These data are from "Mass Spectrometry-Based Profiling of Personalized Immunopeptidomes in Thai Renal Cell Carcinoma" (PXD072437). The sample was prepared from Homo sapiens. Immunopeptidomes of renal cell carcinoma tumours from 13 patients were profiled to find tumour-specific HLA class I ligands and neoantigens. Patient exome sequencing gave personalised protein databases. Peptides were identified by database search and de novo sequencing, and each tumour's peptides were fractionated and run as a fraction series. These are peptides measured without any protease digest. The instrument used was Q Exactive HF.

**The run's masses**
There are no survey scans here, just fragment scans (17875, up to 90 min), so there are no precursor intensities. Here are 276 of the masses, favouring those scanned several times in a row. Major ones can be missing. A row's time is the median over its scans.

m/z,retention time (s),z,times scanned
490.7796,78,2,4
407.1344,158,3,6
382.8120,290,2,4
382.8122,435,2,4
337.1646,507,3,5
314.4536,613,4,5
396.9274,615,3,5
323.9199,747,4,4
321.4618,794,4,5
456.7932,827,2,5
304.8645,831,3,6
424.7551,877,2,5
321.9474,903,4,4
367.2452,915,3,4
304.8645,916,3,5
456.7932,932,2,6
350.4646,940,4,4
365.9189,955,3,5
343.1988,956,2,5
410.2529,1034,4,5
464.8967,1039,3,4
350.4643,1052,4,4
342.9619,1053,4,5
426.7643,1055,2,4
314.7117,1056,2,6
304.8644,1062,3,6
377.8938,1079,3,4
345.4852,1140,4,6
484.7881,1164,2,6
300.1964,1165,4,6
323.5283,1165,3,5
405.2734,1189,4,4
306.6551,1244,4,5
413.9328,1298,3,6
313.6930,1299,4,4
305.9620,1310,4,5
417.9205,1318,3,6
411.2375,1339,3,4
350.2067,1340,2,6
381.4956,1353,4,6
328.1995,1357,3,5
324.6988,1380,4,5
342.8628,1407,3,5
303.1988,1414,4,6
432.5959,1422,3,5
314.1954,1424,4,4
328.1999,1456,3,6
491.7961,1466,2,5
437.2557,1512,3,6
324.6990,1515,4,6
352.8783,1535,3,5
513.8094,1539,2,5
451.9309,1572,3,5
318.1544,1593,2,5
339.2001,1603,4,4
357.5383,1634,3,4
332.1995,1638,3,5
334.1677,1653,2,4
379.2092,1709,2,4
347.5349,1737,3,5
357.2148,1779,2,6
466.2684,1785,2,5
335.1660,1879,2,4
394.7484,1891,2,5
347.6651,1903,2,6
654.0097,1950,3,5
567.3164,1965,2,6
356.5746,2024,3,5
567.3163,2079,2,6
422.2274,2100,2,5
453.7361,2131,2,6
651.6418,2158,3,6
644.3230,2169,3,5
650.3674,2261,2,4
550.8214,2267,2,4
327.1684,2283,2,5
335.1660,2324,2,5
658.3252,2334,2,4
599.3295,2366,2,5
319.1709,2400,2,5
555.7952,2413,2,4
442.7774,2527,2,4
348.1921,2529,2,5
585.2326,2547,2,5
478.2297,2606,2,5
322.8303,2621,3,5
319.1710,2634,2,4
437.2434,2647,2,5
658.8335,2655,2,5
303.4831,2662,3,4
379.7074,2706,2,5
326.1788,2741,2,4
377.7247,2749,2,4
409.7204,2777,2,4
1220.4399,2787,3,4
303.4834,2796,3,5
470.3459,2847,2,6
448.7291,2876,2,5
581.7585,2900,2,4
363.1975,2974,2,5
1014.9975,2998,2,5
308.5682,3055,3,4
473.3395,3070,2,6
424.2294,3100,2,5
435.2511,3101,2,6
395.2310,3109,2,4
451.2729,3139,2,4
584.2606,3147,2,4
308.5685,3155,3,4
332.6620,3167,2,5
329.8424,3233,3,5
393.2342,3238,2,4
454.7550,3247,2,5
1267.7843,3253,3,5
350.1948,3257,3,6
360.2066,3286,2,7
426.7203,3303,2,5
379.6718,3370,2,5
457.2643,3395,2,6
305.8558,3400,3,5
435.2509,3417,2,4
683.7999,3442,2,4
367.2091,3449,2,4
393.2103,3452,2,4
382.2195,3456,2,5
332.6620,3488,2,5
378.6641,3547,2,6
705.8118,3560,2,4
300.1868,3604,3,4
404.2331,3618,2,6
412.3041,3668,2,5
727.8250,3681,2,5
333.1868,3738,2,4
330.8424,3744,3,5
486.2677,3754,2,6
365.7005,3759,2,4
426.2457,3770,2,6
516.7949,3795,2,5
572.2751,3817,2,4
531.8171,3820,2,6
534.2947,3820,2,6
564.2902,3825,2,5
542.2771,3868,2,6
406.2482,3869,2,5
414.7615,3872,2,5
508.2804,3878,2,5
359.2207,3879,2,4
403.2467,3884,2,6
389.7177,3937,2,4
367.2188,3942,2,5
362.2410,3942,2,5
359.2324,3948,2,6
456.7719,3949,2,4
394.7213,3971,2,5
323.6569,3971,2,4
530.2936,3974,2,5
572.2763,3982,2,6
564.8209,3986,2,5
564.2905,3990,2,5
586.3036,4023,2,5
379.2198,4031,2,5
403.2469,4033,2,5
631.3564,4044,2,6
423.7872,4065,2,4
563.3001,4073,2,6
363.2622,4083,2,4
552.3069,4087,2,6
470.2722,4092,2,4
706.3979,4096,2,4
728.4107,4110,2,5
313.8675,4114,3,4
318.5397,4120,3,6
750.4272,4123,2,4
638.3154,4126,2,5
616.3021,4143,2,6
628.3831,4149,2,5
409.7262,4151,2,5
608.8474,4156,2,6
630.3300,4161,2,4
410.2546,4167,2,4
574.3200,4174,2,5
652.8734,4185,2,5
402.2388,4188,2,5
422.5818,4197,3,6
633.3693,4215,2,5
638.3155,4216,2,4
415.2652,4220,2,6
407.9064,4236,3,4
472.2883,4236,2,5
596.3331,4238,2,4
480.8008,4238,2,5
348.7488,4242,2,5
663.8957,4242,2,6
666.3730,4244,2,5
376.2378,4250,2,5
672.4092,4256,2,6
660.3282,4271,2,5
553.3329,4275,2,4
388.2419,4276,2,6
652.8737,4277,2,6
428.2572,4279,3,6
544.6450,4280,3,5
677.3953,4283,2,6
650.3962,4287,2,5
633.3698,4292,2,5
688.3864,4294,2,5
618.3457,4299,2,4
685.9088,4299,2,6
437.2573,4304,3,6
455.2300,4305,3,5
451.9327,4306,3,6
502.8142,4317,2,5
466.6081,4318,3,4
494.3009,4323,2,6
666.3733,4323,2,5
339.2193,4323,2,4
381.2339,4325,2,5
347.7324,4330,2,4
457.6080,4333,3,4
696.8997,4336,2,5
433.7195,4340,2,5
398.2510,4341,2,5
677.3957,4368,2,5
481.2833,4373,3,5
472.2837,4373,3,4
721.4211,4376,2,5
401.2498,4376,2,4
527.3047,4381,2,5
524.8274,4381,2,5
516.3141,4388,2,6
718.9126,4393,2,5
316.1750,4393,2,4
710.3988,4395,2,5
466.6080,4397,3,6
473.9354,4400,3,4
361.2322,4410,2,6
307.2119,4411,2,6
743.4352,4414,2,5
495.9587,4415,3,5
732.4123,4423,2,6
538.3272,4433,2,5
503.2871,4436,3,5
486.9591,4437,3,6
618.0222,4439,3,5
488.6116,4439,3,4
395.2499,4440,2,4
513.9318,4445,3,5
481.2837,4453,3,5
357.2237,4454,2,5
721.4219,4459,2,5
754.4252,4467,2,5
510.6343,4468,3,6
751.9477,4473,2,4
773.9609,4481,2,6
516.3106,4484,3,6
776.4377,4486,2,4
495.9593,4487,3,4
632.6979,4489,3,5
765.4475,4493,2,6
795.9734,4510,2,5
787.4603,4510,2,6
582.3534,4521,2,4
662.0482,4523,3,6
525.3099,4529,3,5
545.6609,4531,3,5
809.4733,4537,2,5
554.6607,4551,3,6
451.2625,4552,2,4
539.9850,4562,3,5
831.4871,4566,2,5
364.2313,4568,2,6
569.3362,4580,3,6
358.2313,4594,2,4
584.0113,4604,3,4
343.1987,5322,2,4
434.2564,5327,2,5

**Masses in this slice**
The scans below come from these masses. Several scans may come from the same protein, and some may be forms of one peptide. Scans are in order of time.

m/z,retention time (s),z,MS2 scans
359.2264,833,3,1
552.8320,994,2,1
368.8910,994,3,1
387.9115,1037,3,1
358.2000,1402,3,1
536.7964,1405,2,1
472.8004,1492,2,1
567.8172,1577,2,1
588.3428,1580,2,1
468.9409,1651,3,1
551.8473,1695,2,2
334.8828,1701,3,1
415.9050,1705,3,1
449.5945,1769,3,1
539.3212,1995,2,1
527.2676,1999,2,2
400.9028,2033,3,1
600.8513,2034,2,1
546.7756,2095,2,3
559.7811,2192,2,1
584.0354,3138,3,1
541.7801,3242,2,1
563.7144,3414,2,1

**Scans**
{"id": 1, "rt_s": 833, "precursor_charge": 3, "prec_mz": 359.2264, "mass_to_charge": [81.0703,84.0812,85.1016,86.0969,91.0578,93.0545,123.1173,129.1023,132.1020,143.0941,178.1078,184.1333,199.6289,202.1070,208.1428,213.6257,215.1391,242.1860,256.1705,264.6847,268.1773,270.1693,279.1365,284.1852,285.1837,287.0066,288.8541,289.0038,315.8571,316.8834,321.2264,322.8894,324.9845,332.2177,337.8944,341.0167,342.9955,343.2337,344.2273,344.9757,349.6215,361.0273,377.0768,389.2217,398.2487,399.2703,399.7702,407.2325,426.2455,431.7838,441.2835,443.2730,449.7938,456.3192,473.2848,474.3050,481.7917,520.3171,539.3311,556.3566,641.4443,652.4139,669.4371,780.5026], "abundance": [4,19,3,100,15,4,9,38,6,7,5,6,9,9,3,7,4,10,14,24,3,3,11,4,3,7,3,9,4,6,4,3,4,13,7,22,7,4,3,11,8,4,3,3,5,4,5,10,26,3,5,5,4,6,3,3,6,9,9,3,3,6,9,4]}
Peak annotations: L/I immonium at 86.0969, b4-NH3 at 426.2455, K-NH3 immonium at 84.0812, y2 at 279.1365, y3 at 407.2325, y4 at 520.3171, b5-NH3 at 539.3311, b6 at 669.4371, precursor-CH4SO^3 at 337.8944, b4-NH3^2 at 213.6257, b6-NH3 at 652.4139, y1 at 132.1020, y4-CH4SO at 456.3192, b3-NH3^2 at 178.1078, b4 at 443.2730, b7^2 at 399.2703, y3-CH4SO at 343.2337, b7-NH3 at 780.5026, y2-CH4SO at 215.1391, b5 at 556.3566, b5-NH3^2 at 270.1693, y3-H2O at 389.2217, b2-NH3 at 268.1773, a6 at 641.4443
ID: KRSAILKM(+15.99)I, confident
Source protein: Allograft inflammatory factor 1 (AIF1, P55008)

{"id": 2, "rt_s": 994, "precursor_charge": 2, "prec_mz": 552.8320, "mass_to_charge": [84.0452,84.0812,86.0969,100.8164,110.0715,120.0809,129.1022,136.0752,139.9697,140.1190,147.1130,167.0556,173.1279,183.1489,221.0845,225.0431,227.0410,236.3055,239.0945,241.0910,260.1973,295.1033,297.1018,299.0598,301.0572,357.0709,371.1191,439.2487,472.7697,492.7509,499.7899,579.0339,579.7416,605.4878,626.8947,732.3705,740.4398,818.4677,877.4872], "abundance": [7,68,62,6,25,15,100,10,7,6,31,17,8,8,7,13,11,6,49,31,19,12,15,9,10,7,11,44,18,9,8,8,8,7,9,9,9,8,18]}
Peak annotations: y1-H2O at 129.1022, K-NH3 immonium at 84.0812, L/I immonium at 86.0969, y7^2 at 439.2487, y1 at 147.1130, H immonium at 110.0715, y2 at 260.1973, y7 at 877.4872, F immonium at 120.0809, Y immonium at 136.0752, b6 at 732.3705, y6 at 740.4398
ID: KVHYGFILK, confident
Source protein: Aspartyl/asparaginyl beta-hydroxylase (ASPH, Q12797)

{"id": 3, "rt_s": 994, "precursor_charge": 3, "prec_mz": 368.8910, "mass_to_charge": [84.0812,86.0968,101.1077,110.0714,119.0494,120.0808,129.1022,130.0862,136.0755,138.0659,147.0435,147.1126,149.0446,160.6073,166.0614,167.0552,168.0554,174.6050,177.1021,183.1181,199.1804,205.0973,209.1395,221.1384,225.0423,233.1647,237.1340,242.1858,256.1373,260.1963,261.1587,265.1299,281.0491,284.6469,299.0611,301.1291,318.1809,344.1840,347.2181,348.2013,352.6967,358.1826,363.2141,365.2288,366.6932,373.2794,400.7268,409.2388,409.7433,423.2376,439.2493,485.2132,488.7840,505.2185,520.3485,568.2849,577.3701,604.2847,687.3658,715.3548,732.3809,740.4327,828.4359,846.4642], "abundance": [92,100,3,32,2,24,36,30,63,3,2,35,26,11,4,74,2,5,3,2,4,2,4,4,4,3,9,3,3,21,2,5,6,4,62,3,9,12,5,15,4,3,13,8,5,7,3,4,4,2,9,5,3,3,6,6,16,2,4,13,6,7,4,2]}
The same neutral mass as scan 2, at another charge and at about the same time. Shared peaks include that scan's b6, y1, y2, y6 and y7^2.
Peak annotations: L/I immonium at 86.0968, K-NH3 immonium at 84.0812, Y immonium at 136.0755, y1-H2O at 129.1022, y1 at 147.1126, H immonium at 110.0714, y1-NH3 at 130.0862, F immonium at 120.0808, y2 at 260.1963, y5 at 577.3701, b3-NH3 at 348.2013, precursor-NH3^3 at 363.2141, b6-NH3 at 715.3548, y7^2 at 439.2493, int VH at 237.1340, int GFI at 318.1809, b3 at 365.2288, y6 at 740.4327, y3 at 373.2794, b6 at 732.3809, y4 at 520.3485, b5-NH3 at 568.2849, b3-NH3^2 at 174.6050, b3-H2O at 347.2181, b6^2 at 366.6932, b7-NH3 at 828.4359, b5-NH3^2 at 284.6469, int VH-CO at 209.1395, int FI-CO at 233.1647, y8^2 at 488.7840, y2-H2O at 242.1858, b6-NH3^2 at 358.1826, int HY at 301.1291, int GF-CO at 177.1021, int HYGF at 505.2185, a1 at 101.1077, b4-NH3^2 at 256.1373, int FI at 261.1587, b7^2 at 423.2376, int GF at 205.0973, b3^2 at 183.1181
ID: KVHYGFILK, confident
Source protein: Aspartyl/asparaginyl beta-hydroxylase (ASPH, Q12797)

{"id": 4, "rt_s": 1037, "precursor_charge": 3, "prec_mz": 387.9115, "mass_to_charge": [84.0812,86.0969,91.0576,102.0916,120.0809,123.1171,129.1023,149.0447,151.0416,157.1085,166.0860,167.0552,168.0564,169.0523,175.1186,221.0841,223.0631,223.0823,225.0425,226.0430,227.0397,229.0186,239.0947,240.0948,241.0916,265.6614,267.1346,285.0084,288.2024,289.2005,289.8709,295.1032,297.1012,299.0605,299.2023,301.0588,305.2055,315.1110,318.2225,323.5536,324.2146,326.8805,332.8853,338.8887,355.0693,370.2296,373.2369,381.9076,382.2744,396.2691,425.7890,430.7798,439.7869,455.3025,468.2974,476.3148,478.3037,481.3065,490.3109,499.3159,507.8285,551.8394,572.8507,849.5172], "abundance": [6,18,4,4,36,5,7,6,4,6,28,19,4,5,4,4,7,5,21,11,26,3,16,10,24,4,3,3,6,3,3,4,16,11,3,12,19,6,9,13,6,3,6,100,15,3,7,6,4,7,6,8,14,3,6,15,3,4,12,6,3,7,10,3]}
Peak annotations: F immonium at 120.0809, y1 at 166.0860, L/I immonium at 86.0969, b7-NH3^2 at 439.7869, b8-NH3^2 at 490.3109, b6-NH3^2 at 396.2691, b2^2 at 157.1085, precursor-H2O^3 at 381.9076, y7 at 849.5172, y2 at 267.1346
ID: RRILRLSTF, likely
Source protein: Serine/threonine-protein kinase 10 (STK10, O94804), if the peptide is right

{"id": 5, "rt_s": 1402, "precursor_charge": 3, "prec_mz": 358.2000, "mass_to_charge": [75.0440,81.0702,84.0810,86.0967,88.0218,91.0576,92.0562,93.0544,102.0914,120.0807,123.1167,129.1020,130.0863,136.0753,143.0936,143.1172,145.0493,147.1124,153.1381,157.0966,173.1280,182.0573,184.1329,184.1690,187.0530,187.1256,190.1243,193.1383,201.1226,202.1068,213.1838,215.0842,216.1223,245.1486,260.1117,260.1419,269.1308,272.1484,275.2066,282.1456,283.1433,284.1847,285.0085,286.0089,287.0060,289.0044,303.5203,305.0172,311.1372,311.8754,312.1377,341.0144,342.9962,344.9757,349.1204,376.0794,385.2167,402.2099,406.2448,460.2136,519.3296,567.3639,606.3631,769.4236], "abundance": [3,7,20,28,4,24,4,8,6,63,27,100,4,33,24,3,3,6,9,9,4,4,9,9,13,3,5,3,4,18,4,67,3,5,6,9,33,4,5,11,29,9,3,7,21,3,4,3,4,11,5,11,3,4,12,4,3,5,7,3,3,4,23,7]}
Peak annotations: a2 at 129.1020, F immonium at 120.0807, Y immonium at 136.0753, L/I immonium at 86.0967, y5 at 606.3631, K-NH3 immonium at 84.0810, b2 at 157.0966, y6 at 769.4236, y3 at 406.2448, y1 at 147.1124, y2 at 275.2066, y1-NH3 at 130.0863, y4 at 519.3296, y6^2 at 385.2167
ID: GVFYSIMKK, confident
Source protein: Deubiquitinating protein VCPIP1 (VCPIP1, Q96JH7)

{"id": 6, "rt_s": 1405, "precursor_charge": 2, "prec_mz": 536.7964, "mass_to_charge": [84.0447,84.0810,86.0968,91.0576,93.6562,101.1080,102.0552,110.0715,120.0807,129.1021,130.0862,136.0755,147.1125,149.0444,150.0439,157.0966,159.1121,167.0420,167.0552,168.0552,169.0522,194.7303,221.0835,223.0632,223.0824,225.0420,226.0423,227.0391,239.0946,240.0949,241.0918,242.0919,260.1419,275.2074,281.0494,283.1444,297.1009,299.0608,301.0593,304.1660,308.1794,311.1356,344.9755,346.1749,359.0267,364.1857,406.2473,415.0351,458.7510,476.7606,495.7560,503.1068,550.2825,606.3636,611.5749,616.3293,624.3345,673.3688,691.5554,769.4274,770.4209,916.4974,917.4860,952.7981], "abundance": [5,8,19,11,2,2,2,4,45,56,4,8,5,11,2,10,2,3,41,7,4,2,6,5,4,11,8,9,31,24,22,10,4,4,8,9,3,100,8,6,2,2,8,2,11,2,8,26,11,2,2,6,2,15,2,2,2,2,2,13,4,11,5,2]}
Same neutral mass as scan 5, in a different charge state and at about the same time. Recurring here: that scan's b2, y1, y2, y3, y5 and y6.
Peak annotations: a2 at 129.1021, F immonium at 120.0807, L/I immonium at 86.0968, y5 at 606.3636, y6 at 769.4274, y7 at 916.4974, y7^2 at 458.7510, b2 at 157.0966, Y immonium at 136.0755, y3 at 406.2473, K-NH3 immonium at 84.0810, b3 at 304.1660, y1 at 147.1125, y2 at 275.2074, y1-NH3 at 130.0862, int YSI-H2O at 346.1749, int YSI at 364.1857, K immonium at 101.1080
ID: GVFYSIMKK, confident
Source protein: Deubiquitinating protein VCPIP1 (VCPIP1, Q96JH7)

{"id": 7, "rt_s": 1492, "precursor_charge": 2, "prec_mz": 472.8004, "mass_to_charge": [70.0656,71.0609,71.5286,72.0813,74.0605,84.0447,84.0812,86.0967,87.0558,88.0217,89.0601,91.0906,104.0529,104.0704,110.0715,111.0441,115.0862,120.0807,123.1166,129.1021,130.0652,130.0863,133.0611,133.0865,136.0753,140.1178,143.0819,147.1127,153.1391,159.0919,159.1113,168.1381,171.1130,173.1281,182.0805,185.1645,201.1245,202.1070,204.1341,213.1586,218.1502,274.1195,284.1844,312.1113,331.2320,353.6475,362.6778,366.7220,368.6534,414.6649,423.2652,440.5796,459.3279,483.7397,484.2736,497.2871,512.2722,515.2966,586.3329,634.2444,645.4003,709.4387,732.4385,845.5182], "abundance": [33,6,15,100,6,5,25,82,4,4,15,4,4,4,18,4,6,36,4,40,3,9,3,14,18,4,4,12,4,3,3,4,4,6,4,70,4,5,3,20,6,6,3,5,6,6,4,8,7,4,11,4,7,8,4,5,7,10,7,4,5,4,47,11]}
Peak annotations: V immonium at 72.0813, L/I immonium at 86.0967, a2 at 185.1645, y6 at 732.4385, y1-H2O at 129.1021, K-NH3 immonium at 84.0812, b2 at 213.1586, y1 at 147.1127, y7 at 845.5182, y7^2 at 423.2652, int LSWK at 515.2966, y1-NH3 at 130.0863, y6^2 at 366.7220, y4 at 459.3279, y3 at 331.2320, int SW at 274.1195, y2 at 218.1502, y5 at 645.4003, y2-NH3 at 201.1245, b6-H2O at 709.4387, W immonium at 159.0919
ID: VLSWKLAK, confident
Source protein: Small integral membrane protein 15 (SMIM15, Q7Z3B0)

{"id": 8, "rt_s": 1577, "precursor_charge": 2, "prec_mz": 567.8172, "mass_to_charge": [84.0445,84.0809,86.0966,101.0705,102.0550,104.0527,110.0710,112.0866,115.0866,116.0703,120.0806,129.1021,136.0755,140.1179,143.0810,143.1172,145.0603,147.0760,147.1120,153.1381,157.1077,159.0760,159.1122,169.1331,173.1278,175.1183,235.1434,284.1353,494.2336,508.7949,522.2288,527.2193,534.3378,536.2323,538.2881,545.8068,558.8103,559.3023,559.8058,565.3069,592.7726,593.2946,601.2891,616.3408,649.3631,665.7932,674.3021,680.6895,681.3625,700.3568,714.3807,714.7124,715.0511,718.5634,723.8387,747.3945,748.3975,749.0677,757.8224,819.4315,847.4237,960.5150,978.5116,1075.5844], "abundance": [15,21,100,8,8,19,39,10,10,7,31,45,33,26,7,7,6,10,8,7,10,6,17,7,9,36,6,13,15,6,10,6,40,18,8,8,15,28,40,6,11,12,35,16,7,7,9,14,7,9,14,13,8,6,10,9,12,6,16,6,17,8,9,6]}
Peak annotations: L/I immonium at 86.0966, y4 at 534.3378, y1 at 175.1183, b5 at 601.2891, F immonium at 120.0806, precursor-NH3^2 at 559.3023, b7 at 847.4237, precursor-H2O^2 at 558.8103, E-H2O immonium at 84.0445, y1-H2O at 157.1077, R-NH3 immonium at 112.0866, b6 at 700.3568, y8 at 978.5116, b8 at 960.5150, E immonium at 102.0550, y5 at 649.3631, a7 at 819.4315
ID: RTVEDVFLR, confident
Source protein: Small ribosomal subunit protein uS3m (MRPS24, Q96EL2)

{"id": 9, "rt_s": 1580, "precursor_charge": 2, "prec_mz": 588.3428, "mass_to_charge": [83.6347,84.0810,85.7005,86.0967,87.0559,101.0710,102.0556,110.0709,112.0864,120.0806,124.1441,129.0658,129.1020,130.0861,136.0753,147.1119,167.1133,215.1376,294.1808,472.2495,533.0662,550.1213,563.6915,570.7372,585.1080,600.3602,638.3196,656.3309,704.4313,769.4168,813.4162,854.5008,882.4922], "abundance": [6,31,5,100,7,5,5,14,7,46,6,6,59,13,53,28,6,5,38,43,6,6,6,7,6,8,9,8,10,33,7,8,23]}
Peak annotations: L/I immonium at 86.0967, y1-H2O at 129.1020, F immonium at 120.0806, b4 at 472.2495, y2 at 294.1808, b7 at 769.4168, K-NH3 immonium at 84.0810, y1 at 147.1119, b8 at 882.4922, y1-NH3 at 130.0861, y6 at 704.4313, b6-H2O at 638.3196, a8 at 854.5008, b6 at 656.3309, R-NH3 immonium at 112.0864
ID: RVTDPSLIFK, confident
Source protein: Oxidative stress-induced growth inhibitor 2 (OSGIN2, Q9Y236)

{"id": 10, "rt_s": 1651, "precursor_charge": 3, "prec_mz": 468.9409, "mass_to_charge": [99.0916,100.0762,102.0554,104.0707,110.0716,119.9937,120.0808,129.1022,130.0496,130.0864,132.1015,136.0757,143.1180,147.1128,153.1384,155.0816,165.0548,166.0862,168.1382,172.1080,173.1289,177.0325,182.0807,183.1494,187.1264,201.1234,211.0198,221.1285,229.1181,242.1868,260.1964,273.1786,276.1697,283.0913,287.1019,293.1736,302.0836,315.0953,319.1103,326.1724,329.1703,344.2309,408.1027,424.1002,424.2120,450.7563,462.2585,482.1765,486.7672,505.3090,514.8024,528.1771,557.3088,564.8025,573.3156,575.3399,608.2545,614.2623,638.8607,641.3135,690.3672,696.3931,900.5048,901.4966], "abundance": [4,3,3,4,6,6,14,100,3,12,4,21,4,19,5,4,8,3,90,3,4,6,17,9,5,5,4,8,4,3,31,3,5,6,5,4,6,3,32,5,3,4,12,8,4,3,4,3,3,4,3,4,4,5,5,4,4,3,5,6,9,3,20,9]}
Peak annotations: y1-H2O at 129.1022, y2 at 260.1964, y8 at 900.5048, y1 at 147.1128, F immonium at 120.0808, y1-NH3 at 130.0864, y6 at 690.3672, int PIDLSD at 641.3135, int PID at 326.1724, b10-NH3^2 at 564.8025, b10^2 at 573.3156, y11^2 at 638.8607, y5 at 575.3399, b5-NH3^2 at 293.1736, y4 at 462.2585, b4 at 505.3090, y9^2 at 514.8024, y8^2 at 450.7563, y2-H2O at 242.1868
ID: KTFKPIDLSDLK, confident
Source protein: Mapk-regulated corepressor-interacting protein 1 (MCRIP1, C9JLW8)

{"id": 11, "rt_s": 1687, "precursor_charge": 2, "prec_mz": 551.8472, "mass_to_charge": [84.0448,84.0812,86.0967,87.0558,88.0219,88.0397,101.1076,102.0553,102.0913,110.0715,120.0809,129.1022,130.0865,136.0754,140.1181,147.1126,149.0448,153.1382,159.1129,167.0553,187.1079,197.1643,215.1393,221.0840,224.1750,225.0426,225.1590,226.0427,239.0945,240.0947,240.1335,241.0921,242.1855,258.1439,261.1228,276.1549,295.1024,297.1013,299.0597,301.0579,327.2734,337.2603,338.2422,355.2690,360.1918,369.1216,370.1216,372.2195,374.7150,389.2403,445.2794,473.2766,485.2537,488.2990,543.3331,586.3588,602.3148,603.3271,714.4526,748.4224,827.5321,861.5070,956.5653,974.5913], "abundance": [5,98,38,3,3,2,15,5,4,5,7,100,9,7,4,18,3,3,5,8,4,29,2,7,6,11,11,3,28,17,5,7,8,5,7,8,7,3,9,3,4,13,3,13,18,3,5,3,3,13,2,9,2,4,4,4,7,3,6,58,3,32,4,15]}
Peak annotations: y1-H2O at 129.1022, K-NH3 immonium at 84.0812, y6 at 748.4224, L/I immonium at 86.0967, y7 at 861.5070, y1 at 147.1126, int PYV at 360.1918, y8 at 974.5913, a1 at 101.1076, y3 at 389.2403, b3 at 355.2690, b3-H2O at 337.2603, b2-NH3 at 225.1590, y1-NH3 at 130.0865, int LPYV at 473.2766, y2 at 276.1549, b2 at 242.1855, int PYVLE at 602.3148, int PY at 261.1228, Y immonium at 136.0754, b2-H2O at 224.1750, b6 at 714.4526, y2-H2O at 258.1439, E-H2O immonium at 84.0448, E immonium at 102.0553, precursor-NH3^2 at 543.3331, a3 at 327.2734, b7 at 827.5321, b3-NH3 at 338.2422, y6^2 at 374.7150
ID: KLLPYVLEK, confident
Source protein: Inhibin beta B chain (INHBB, P09529)

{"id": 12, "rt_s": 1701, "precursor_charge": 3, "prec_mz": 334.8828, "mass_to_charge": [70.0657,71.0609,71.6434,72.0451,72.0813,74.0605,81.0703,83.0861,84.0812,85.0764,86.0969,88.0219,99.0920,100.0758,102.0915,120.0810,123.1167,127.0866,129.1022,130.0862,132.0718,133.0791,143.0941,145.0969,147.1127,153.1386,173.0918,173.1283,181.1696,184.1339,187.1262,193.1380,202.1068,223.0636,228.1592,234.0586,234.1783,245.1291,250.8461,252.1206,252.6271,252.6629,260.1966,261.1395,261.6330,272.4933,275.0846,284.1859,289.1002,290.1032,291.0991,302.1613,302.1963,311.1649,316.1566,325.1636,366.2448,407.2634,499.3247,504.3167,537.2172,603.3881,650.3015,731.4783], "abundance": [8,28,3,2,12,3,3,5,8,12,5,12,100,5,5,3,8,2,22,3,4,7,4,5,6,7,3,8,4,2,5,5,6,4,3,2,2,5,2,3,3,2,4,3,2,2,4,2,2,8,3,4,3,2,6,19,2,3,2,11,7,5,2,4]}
Peak annotations: y1-H2O at 129.1022, V immonium at 72.0813, y4 at 504.3167, P immonium at 70.0657, K-NH3 immonium at 84.0812, y1 at 147.1127, L/I immonium at 86.0969, a2 at 145.0969, y5 at 603.3881, y2 at 260.1966, y6 at 731.4783, b2 at 173.0918, y3 at 407.2634, y5^2 at 302.1963, F immonium at 120.0810, y1-NH3 at 130.0862, y1^2 at 74.0605, y4^2 at 252.6629, y6^2 at 366.2448, b5 at 499.3247
ID: ATVKVPFLK, confident
Source protein: PHD finger protein 11 (PHF11, Q9UIL8)

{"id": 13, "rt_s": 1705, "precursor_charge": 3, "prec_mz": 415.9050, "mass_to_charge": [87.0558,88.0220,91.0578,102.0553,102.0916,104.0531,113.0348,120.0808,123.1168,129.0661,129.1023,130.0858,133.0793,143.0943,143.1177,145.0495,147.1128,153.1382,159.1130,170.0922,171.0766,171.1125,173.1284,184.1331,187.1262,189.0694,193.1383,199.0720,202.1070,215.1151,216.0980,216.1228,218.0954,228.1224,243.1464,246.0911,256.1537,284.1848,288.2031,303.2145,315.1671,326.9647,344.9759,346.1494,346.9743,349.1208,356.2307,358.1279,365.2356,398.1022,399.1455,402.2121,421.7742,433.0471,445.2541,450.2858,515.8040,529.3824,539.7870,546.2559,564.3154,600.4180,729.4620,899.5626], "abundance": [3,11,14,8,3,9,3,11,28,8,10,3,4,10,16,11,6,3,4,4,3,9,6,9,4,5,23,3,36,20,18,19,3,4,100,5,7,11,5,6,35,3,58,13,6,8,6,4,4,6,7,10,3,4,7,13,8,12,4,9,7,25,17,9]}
Peak annotations: y5 at 600.4180, b2 at 216.0980, y6 at 729.4620, y8^2 at 450.2858, y4 at 529.3824, y1-H2O at 129.1023, M immonium at 104.0531, y8 at 899.5626, E immonium at 102.0553, y9^2 at 515.8040, y10-NH3^2 at 564.3154, y1 at 147.1128, y6-H2O^2 at 356.2307, y2 at 303.2145, y6^2 at 365.2356, b2-NH3 at 199.0720, N immonium at 87.0558, y7^2 at 421.7742, y1-NH3 at 130.0858
ID: TNMGLEAIIRK, confident
Source protein: Nuclear receptor corepressor 2 (NCOR2, Q9Y618)

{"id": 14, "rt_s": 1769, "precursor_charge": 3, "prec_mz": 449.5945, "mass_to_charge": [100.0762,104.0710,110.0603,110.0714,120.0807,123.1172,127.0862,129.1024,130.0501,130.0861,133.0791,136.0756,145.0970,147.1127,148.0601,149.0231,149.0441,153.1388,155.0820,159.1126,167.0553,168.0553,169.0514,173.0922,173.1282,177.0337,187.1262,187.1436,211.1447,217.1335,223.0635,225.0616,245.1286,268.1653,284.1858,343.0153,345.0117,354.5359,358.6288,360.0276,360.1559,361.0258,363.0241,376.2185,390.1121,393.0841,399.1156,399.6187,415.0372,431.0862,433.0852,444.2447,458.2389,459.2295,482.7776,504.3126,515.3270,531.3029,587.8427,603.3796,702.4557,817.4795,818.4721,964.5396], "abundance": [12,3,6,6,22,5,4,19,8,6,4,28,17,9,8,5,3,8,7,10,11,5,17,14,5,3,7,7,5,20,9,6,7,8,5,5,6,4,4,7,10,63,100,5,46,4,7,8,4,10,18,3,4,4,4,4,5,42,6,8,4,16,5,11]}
Peak annotations: y9^2 at 531.3029, F immonium at 120.0807, y1-H2O at 129.1024, a2 at 145.0970, y7 at 817.4795, b2 at 173.0922, y8 at 964.5396, int PFD at 360.1559, y1 at 147.1127, b3-H2O at 268.1653, y5 at 603.3796, b2-H2O at 155.0820, y10^2 at 587.8427, y1-NH3 at 130.0861, y3 at 376.2185, y4 at 504.3126, y8^2 at 482.7776, y9^3 at 354.5359, y6 at 702.4557
ID: ATLPFDVVKTQK, confident
Source protein: Mitochondrial glutathione transporter SLC25A40 (SLC25A40, Q8TBP6)

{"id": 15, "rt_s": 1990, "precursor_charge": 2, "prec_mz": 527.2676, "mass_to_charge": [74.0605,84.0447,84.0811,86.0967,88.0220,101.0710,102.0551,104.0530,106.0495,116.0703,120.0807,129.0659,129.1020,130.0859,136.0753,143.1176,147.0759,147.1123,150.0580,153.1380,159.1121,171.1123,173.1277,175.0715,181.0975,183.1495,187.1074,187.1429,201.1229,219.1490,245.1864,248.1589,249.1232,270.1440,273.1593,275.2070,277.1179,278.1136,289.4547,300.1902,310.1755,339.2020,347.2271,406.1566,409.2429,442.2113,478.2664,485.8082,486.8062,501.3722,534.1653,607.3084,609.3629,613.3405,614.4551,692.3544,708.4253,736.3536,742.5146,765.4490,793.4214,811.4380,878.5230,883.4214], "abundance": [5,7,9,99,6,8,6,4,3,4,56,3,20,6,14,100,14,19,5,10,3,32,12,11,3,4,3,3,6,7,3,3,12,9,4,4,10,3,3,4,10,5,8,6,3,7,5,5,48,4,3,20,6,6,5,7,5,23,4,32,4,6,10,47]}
Peak annotations: a2 at 143.1176, L/I immonium at 86.0967, F immonium at 120.0807, y7 at 883.4214, b2 at 171.1123, y6 at 736.3536, y5 at 607.3084, y1-H2O at 129.1020, y1 at 147.1123, int SL-CO at 173.1277, int FE-CO at 249.1232, int FE at 277.1179, K-NH3 immonium at 84.0811, y3 at 347.2271, y7^2 at 442.2113, E-H2O immonium at 84.0447, int FEE at 406.1566, int SL at 201.1229, E immonium at 102.0551, y1-NH3 at 130.0859, y4 at 478.2664, M immonium at 104.0530
ID: AVFEEMSLK, confident
Source protein: Peroxisomal bifunctional enzyme (EHHADH, Q08426)

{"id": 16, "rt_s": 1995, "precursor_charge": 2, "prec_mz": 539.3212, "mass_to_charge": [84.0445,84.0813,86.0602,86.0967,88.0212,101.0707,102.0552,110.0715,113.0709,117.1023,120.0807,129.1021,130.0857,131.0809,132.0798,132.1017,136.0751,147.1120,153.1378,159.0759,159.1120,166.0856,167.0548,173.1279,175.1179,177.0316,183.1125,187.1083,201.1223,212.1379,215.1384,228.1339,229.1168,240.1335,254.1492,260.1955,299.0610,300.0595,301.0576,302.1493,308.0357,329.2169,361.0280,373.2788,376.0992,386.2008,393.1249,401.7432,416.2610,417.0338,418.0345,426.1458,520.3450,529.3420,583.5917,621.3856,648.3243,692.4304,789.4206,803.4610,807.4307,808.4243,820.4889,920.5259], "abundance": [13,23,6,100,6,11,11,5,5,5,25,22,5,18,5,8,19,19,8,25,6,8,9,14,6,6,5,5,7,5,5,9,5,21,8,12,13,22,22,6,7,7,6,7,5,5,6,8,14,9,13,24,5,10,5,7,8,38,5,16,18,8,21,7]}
Peak annotations: L/I immonium at 86.0967, y6 at 692.4304, F immonium at 120.0807, b2 at 159.0759, K-NH3 immonium at 84.0813, y1-H2O at 129.1021, y7 at 820.4889, b3-H2O at 240.1335, y1 at 147.1120, a2 at 131.0809, y7-NH3 at 803.4610, int TV-CO at 173.1279, Q-NH3 immonium at 84.0445, y2 at 260.1955, Q immonium at 101.0707, int VQ at 228.1339, y7-H2O^2 at 401.7432, int TV at 201.1223, y3 at 373.2788, b4 at 386.2008, y4 at 520.3450, y1-NH3 at 130.0857, int TV-H2O at 183.1125
ID: GTVQATFILK, confident
Source protein: Tectonin beta-propeller repeat-containing protein 2 (TECPR2, O15040)

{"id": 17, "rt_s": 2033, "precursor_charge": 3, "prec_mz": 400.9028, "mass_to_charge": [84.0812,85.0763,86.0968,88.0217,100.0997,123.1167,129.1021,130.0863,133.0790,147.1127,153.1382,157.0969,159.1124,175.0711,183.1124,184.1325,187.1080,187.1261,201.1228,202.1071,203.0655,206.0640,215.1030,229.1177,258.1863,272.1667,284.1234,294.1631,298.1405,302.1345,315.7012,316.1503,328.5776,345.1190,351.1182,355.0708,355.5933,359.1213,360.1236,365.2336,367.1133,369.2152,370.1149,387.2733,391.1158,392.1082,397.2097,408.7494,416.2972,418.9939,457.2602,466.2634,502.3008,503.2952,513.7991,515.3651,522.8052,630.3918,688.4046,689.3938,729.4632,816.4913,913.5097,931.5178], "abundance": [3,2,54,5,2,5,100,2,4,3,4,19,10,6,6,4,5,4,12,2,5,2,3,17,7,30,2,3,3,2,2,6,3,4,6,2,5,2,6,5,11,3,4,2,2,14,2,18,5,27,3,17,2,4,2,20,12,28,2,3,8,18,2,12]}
Peak annotations: a2 at 129.1021, L/I immonium at 86.0968, y5 at 630.3918, y4 at 515.3651, b2 at 157.0969, y7^2 at 408.7494, y7 at 816.4913, int LD at 229.1177, y8^2 at 466.2634, y9^2 at 522.8052, int LD-CO at 201.1228, y8 at 931.5178, int SV-CO at 159.1124, y6 at 729.4632, y4^2 at 258.1863, int DS-CO at 175.0711, int LDS at 316.1503, int DS at 203.0655, y6^2 at 365.2336, int SV at 187.1080, y3 at 416.2972, K-NH3 immonium at 84.0812, int LDS-H2O at 298.1405, y1 at 147.1127, int VD at 215.1030, y8-H2O^2 at 457.2602, y1-NH3 at 130.0863, y8-H2O at 913.5097, int DSV-H2O at 284.1234, y5^2 at 315.7012, int DSV at 302.1345, y9-H2O^2 at 513.7991
ID: GVLDSVDVRLK, confident
Source protein: Carbohydrate sulfotransferase 14 (CHST14, Q8NCH0)

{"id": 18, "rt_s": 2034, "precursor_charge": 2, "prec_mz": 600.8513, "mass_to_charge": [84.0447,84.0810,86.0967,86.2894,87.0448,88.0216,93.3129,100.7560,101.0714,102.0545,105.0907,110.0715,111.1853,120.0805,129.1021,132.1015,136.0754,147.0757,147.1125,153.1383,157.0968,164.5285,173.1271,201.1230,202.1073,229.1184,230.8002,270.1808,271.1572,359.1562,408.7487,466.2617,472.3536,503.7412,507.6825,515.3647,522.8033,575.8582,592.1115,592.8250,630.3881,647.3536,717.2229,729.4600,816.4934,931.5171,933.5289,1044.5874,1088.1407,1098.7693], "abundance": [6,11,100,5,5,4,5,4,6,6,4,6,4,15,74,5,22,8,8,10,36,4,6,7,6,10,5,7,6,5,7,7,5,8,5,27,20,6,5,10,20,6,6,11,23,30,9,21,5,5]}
The same neutral mass as scan 17, at another charge and at about the same time. Recurring here: that scan's y4, y5, y6, y7, y7^2, y8, y8^2 and y9^2.
Peak annotations: L/I immonium at 86.0967, a2 at 129.1021, b2 at 157.0968, y8 at 931.5171, y4 at 515.3647, y7 at 816.4934, y5 at 630.3881, y9^2 at 522.8033, K-NH3 immonium at 84.0810, y6 at 729.4600, int LD at 229.1184, y1 at 147.1125, y7^2 at 408.7487, b3 at 270.1808, y8^2 at 466.2617, int LD-CO at 201.1230
ID: GVLDSVDVRLK, confident
Source protein: Carbohydrate sulfotransferase 14 (CHST14, Q8NCH0)

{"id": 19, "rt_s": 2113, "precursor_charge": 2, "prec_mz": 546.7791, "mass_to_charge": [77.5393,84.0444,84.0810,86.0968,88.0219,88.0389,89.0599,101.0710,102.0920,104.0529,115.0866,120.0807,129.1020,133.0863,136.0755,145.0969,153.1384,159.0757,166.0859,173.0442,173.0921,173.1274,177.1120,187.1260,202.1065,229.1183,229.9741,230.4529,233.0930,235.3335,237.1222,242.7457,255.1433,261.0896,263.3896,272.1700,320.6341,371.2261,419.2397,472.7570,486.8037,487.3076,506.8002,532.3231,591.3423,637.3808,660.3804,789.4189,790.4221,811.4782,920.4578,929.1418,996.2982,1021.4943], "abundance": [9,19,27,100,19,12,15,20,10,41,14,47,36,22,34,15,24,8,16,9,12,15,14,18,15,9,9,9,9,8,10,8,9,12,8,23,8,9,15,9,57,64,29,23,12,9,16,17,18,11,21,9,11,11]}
Peak annotations: L/I immonium at 86.0968, F immonium at 120.0807, M immonium at 104.0529, y4 at 532.3231, y2 at 272.1700, y7 at 920.4578, Q immonium at 101.0710, E-H2O immonium at 84.0444, y6 at 789.4189, y5 at 660.3804, a2 at 145.0969, y3 at 419.2397, b2 at 173.0921, y8 at 1021.4943, y2-NH3 at 255.1433
ID: ATMEQLFPR, confident
Source protein: Mitogen-activated protein kinase kinase kinase kinase 5 (MAP4K5, Q9Y4K4)

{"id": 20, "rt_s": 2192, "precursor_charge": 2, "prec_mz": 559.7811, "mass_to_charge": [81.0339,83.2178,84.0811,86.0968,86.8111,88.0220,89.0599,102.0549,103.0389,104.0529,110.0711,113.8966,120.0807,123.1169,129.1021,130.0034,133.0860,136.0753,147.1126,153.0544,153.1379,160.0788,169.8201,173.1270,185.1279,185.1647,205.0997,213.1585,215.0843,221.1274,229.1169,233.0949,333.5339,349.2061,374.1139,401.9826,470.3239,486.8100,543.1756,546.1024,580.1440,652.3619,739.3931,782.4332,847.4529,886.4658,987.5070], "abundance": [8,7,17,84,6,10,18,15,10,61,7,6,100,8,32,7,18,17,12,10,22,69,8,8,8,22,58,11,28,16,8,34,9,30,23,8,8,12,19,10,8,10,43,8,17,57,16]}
Peak annotations: F immonium at 120.0807, M immonium at 104.0529, a2 at 205.0997, y8 at 886.4658, y7 at 739.3931, b2 at 233.0949, y1-H2O at 129.1021, y3 at 349.2061, b2-H2O at 215.0843, K-NH3 immonium at 84.0811, y9 at 987.5070, y1 at 147.1126, y6 at 652.3619
ID: MTFSGFVTTK, confident
Source protein: ER membrane protein complex subunit 3 (EMC3, Q9P0I2)

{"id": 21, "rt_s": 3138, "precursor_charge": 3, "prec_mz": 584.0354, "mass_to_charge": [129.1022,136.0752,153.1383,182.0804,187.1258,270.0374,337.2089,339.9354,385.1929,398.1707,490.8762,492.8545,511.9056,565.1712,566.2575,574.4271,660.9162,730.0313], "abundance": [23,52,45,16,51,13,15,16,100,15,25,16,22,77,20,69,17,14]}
Peak annotations: no ion series assigned
ID: no confident match

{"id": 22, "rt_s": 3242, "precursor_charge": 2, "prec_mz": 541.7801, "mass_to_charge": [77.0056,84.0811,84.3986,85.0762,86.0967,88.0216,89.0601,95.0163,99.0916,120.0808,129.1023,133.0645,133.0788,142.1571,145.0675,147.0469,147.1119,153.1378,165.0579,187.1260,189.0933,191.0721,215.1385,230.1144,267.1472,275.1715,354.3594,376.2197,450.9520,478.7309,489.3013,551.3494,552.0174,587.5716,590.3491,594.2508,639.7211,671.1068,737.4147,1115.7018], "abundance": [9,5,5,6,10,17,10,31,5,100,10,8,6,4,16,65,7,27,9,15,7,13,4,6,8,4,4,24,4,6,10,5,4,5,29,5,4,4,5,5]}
Peak annotations: F immonium at 120.0808, y5 at 590.3491, y3 at 376.2197, y4 at 489.3013, y1-H2O at 129.1023, L/I immonium at 86.0967, y1 at 147.1119, y6 at 737.4147, b5 at 594.2508, K-NH3 immonium at 84.0811, y2 at 275.1715
ID: (-17.03)-QSFFTITQK, confident
Source protein: DNA polymerase epsilon catalytic subunit A (POLE, Q07864)

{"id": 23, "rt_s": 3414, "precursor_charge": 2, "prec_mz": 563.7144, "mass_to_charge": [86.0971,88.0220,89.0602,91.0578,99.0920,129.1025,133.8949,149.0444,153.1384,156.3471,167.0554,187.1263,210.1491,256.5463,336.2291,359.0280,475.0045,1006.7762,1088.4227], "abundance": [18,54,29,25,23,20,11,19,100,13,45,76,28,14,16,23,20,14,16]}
Peak annotations: no ion series assigned
ID: not identified

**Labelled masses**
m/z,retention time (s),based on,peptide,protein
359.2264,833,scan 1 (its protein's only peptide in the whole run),KRSAILKM(+15.99)I,AIF1 (rests on one peptide)
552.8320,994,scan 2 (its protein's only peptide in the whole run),KVHYGFILK,ASPH (rests on one peptide)
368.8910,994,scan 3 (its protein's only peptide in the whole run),KVHYGFILK,ASPH (rests on one peptide)
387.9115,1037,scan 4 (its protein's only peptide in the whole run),RRILRLSTF (uncertain),"STK10, if the peptide is right (rests on one peptide)"
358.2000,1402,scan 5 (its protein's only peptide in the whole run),GVFYSIMKK,VCPIP1 (rests on one peptide)
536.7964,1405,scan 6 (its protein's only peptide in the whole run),GVFYSIMKK,VCPIP1 (rests on one peptide)
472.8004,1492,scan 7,VLSWKLAK,SMIM15
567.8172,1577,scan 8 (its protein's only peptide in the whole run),RTVEDVFLR,MRPS24 (rests on one peptide)
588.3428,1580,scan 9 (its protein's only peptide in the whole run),RVTDPSLIFK,OSGIN2 (rests on one peptide)
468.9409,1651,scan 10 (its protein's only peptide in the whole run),KTFKPIDLSDLK,MCRIP1 (rests on one peptide)
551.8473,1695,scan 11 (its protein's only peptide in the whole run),KLLPYVLEK,INHBB (rests on one peptide)
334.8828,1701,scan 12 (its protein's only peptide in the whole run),ATVKVPFLK,PHF11 (rests on one peptide)
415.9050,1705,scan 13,TNMGLEAIIRK,NCOR2
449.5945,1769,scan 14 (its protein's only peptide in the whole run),ATLPFDVVKTQK,SLC25A40 (rests on one peptide)
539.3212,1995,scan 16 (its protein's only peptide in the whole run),GTVQATFILK,TECPR2 (rests on one peptide)
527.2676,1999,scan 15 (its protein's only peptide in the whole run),AVFEEMSLK,EHHADH (rests on one peptide)
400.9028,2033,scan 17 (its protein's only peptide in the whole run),GVLDSVDVRLK,CHST14 (rests on one peptide)
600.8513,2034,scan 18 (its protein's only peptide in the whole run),GVLDSVDVRLK,CHST14 (rests on one peptide)
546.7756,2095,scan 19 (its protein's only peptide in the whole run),ATMEQLFPR,MAP4K5 (rests on one peptide)
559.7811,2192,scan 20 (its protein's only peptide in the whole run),MTFSGFVTTK,EMC3 (rests on one peptide)
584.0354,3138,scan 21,unknown,-
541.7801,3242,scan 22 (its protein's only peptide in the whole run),(-17.03)-QSFFTITQK,POLE (rests on one peptide)
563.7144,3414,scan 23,unknown,-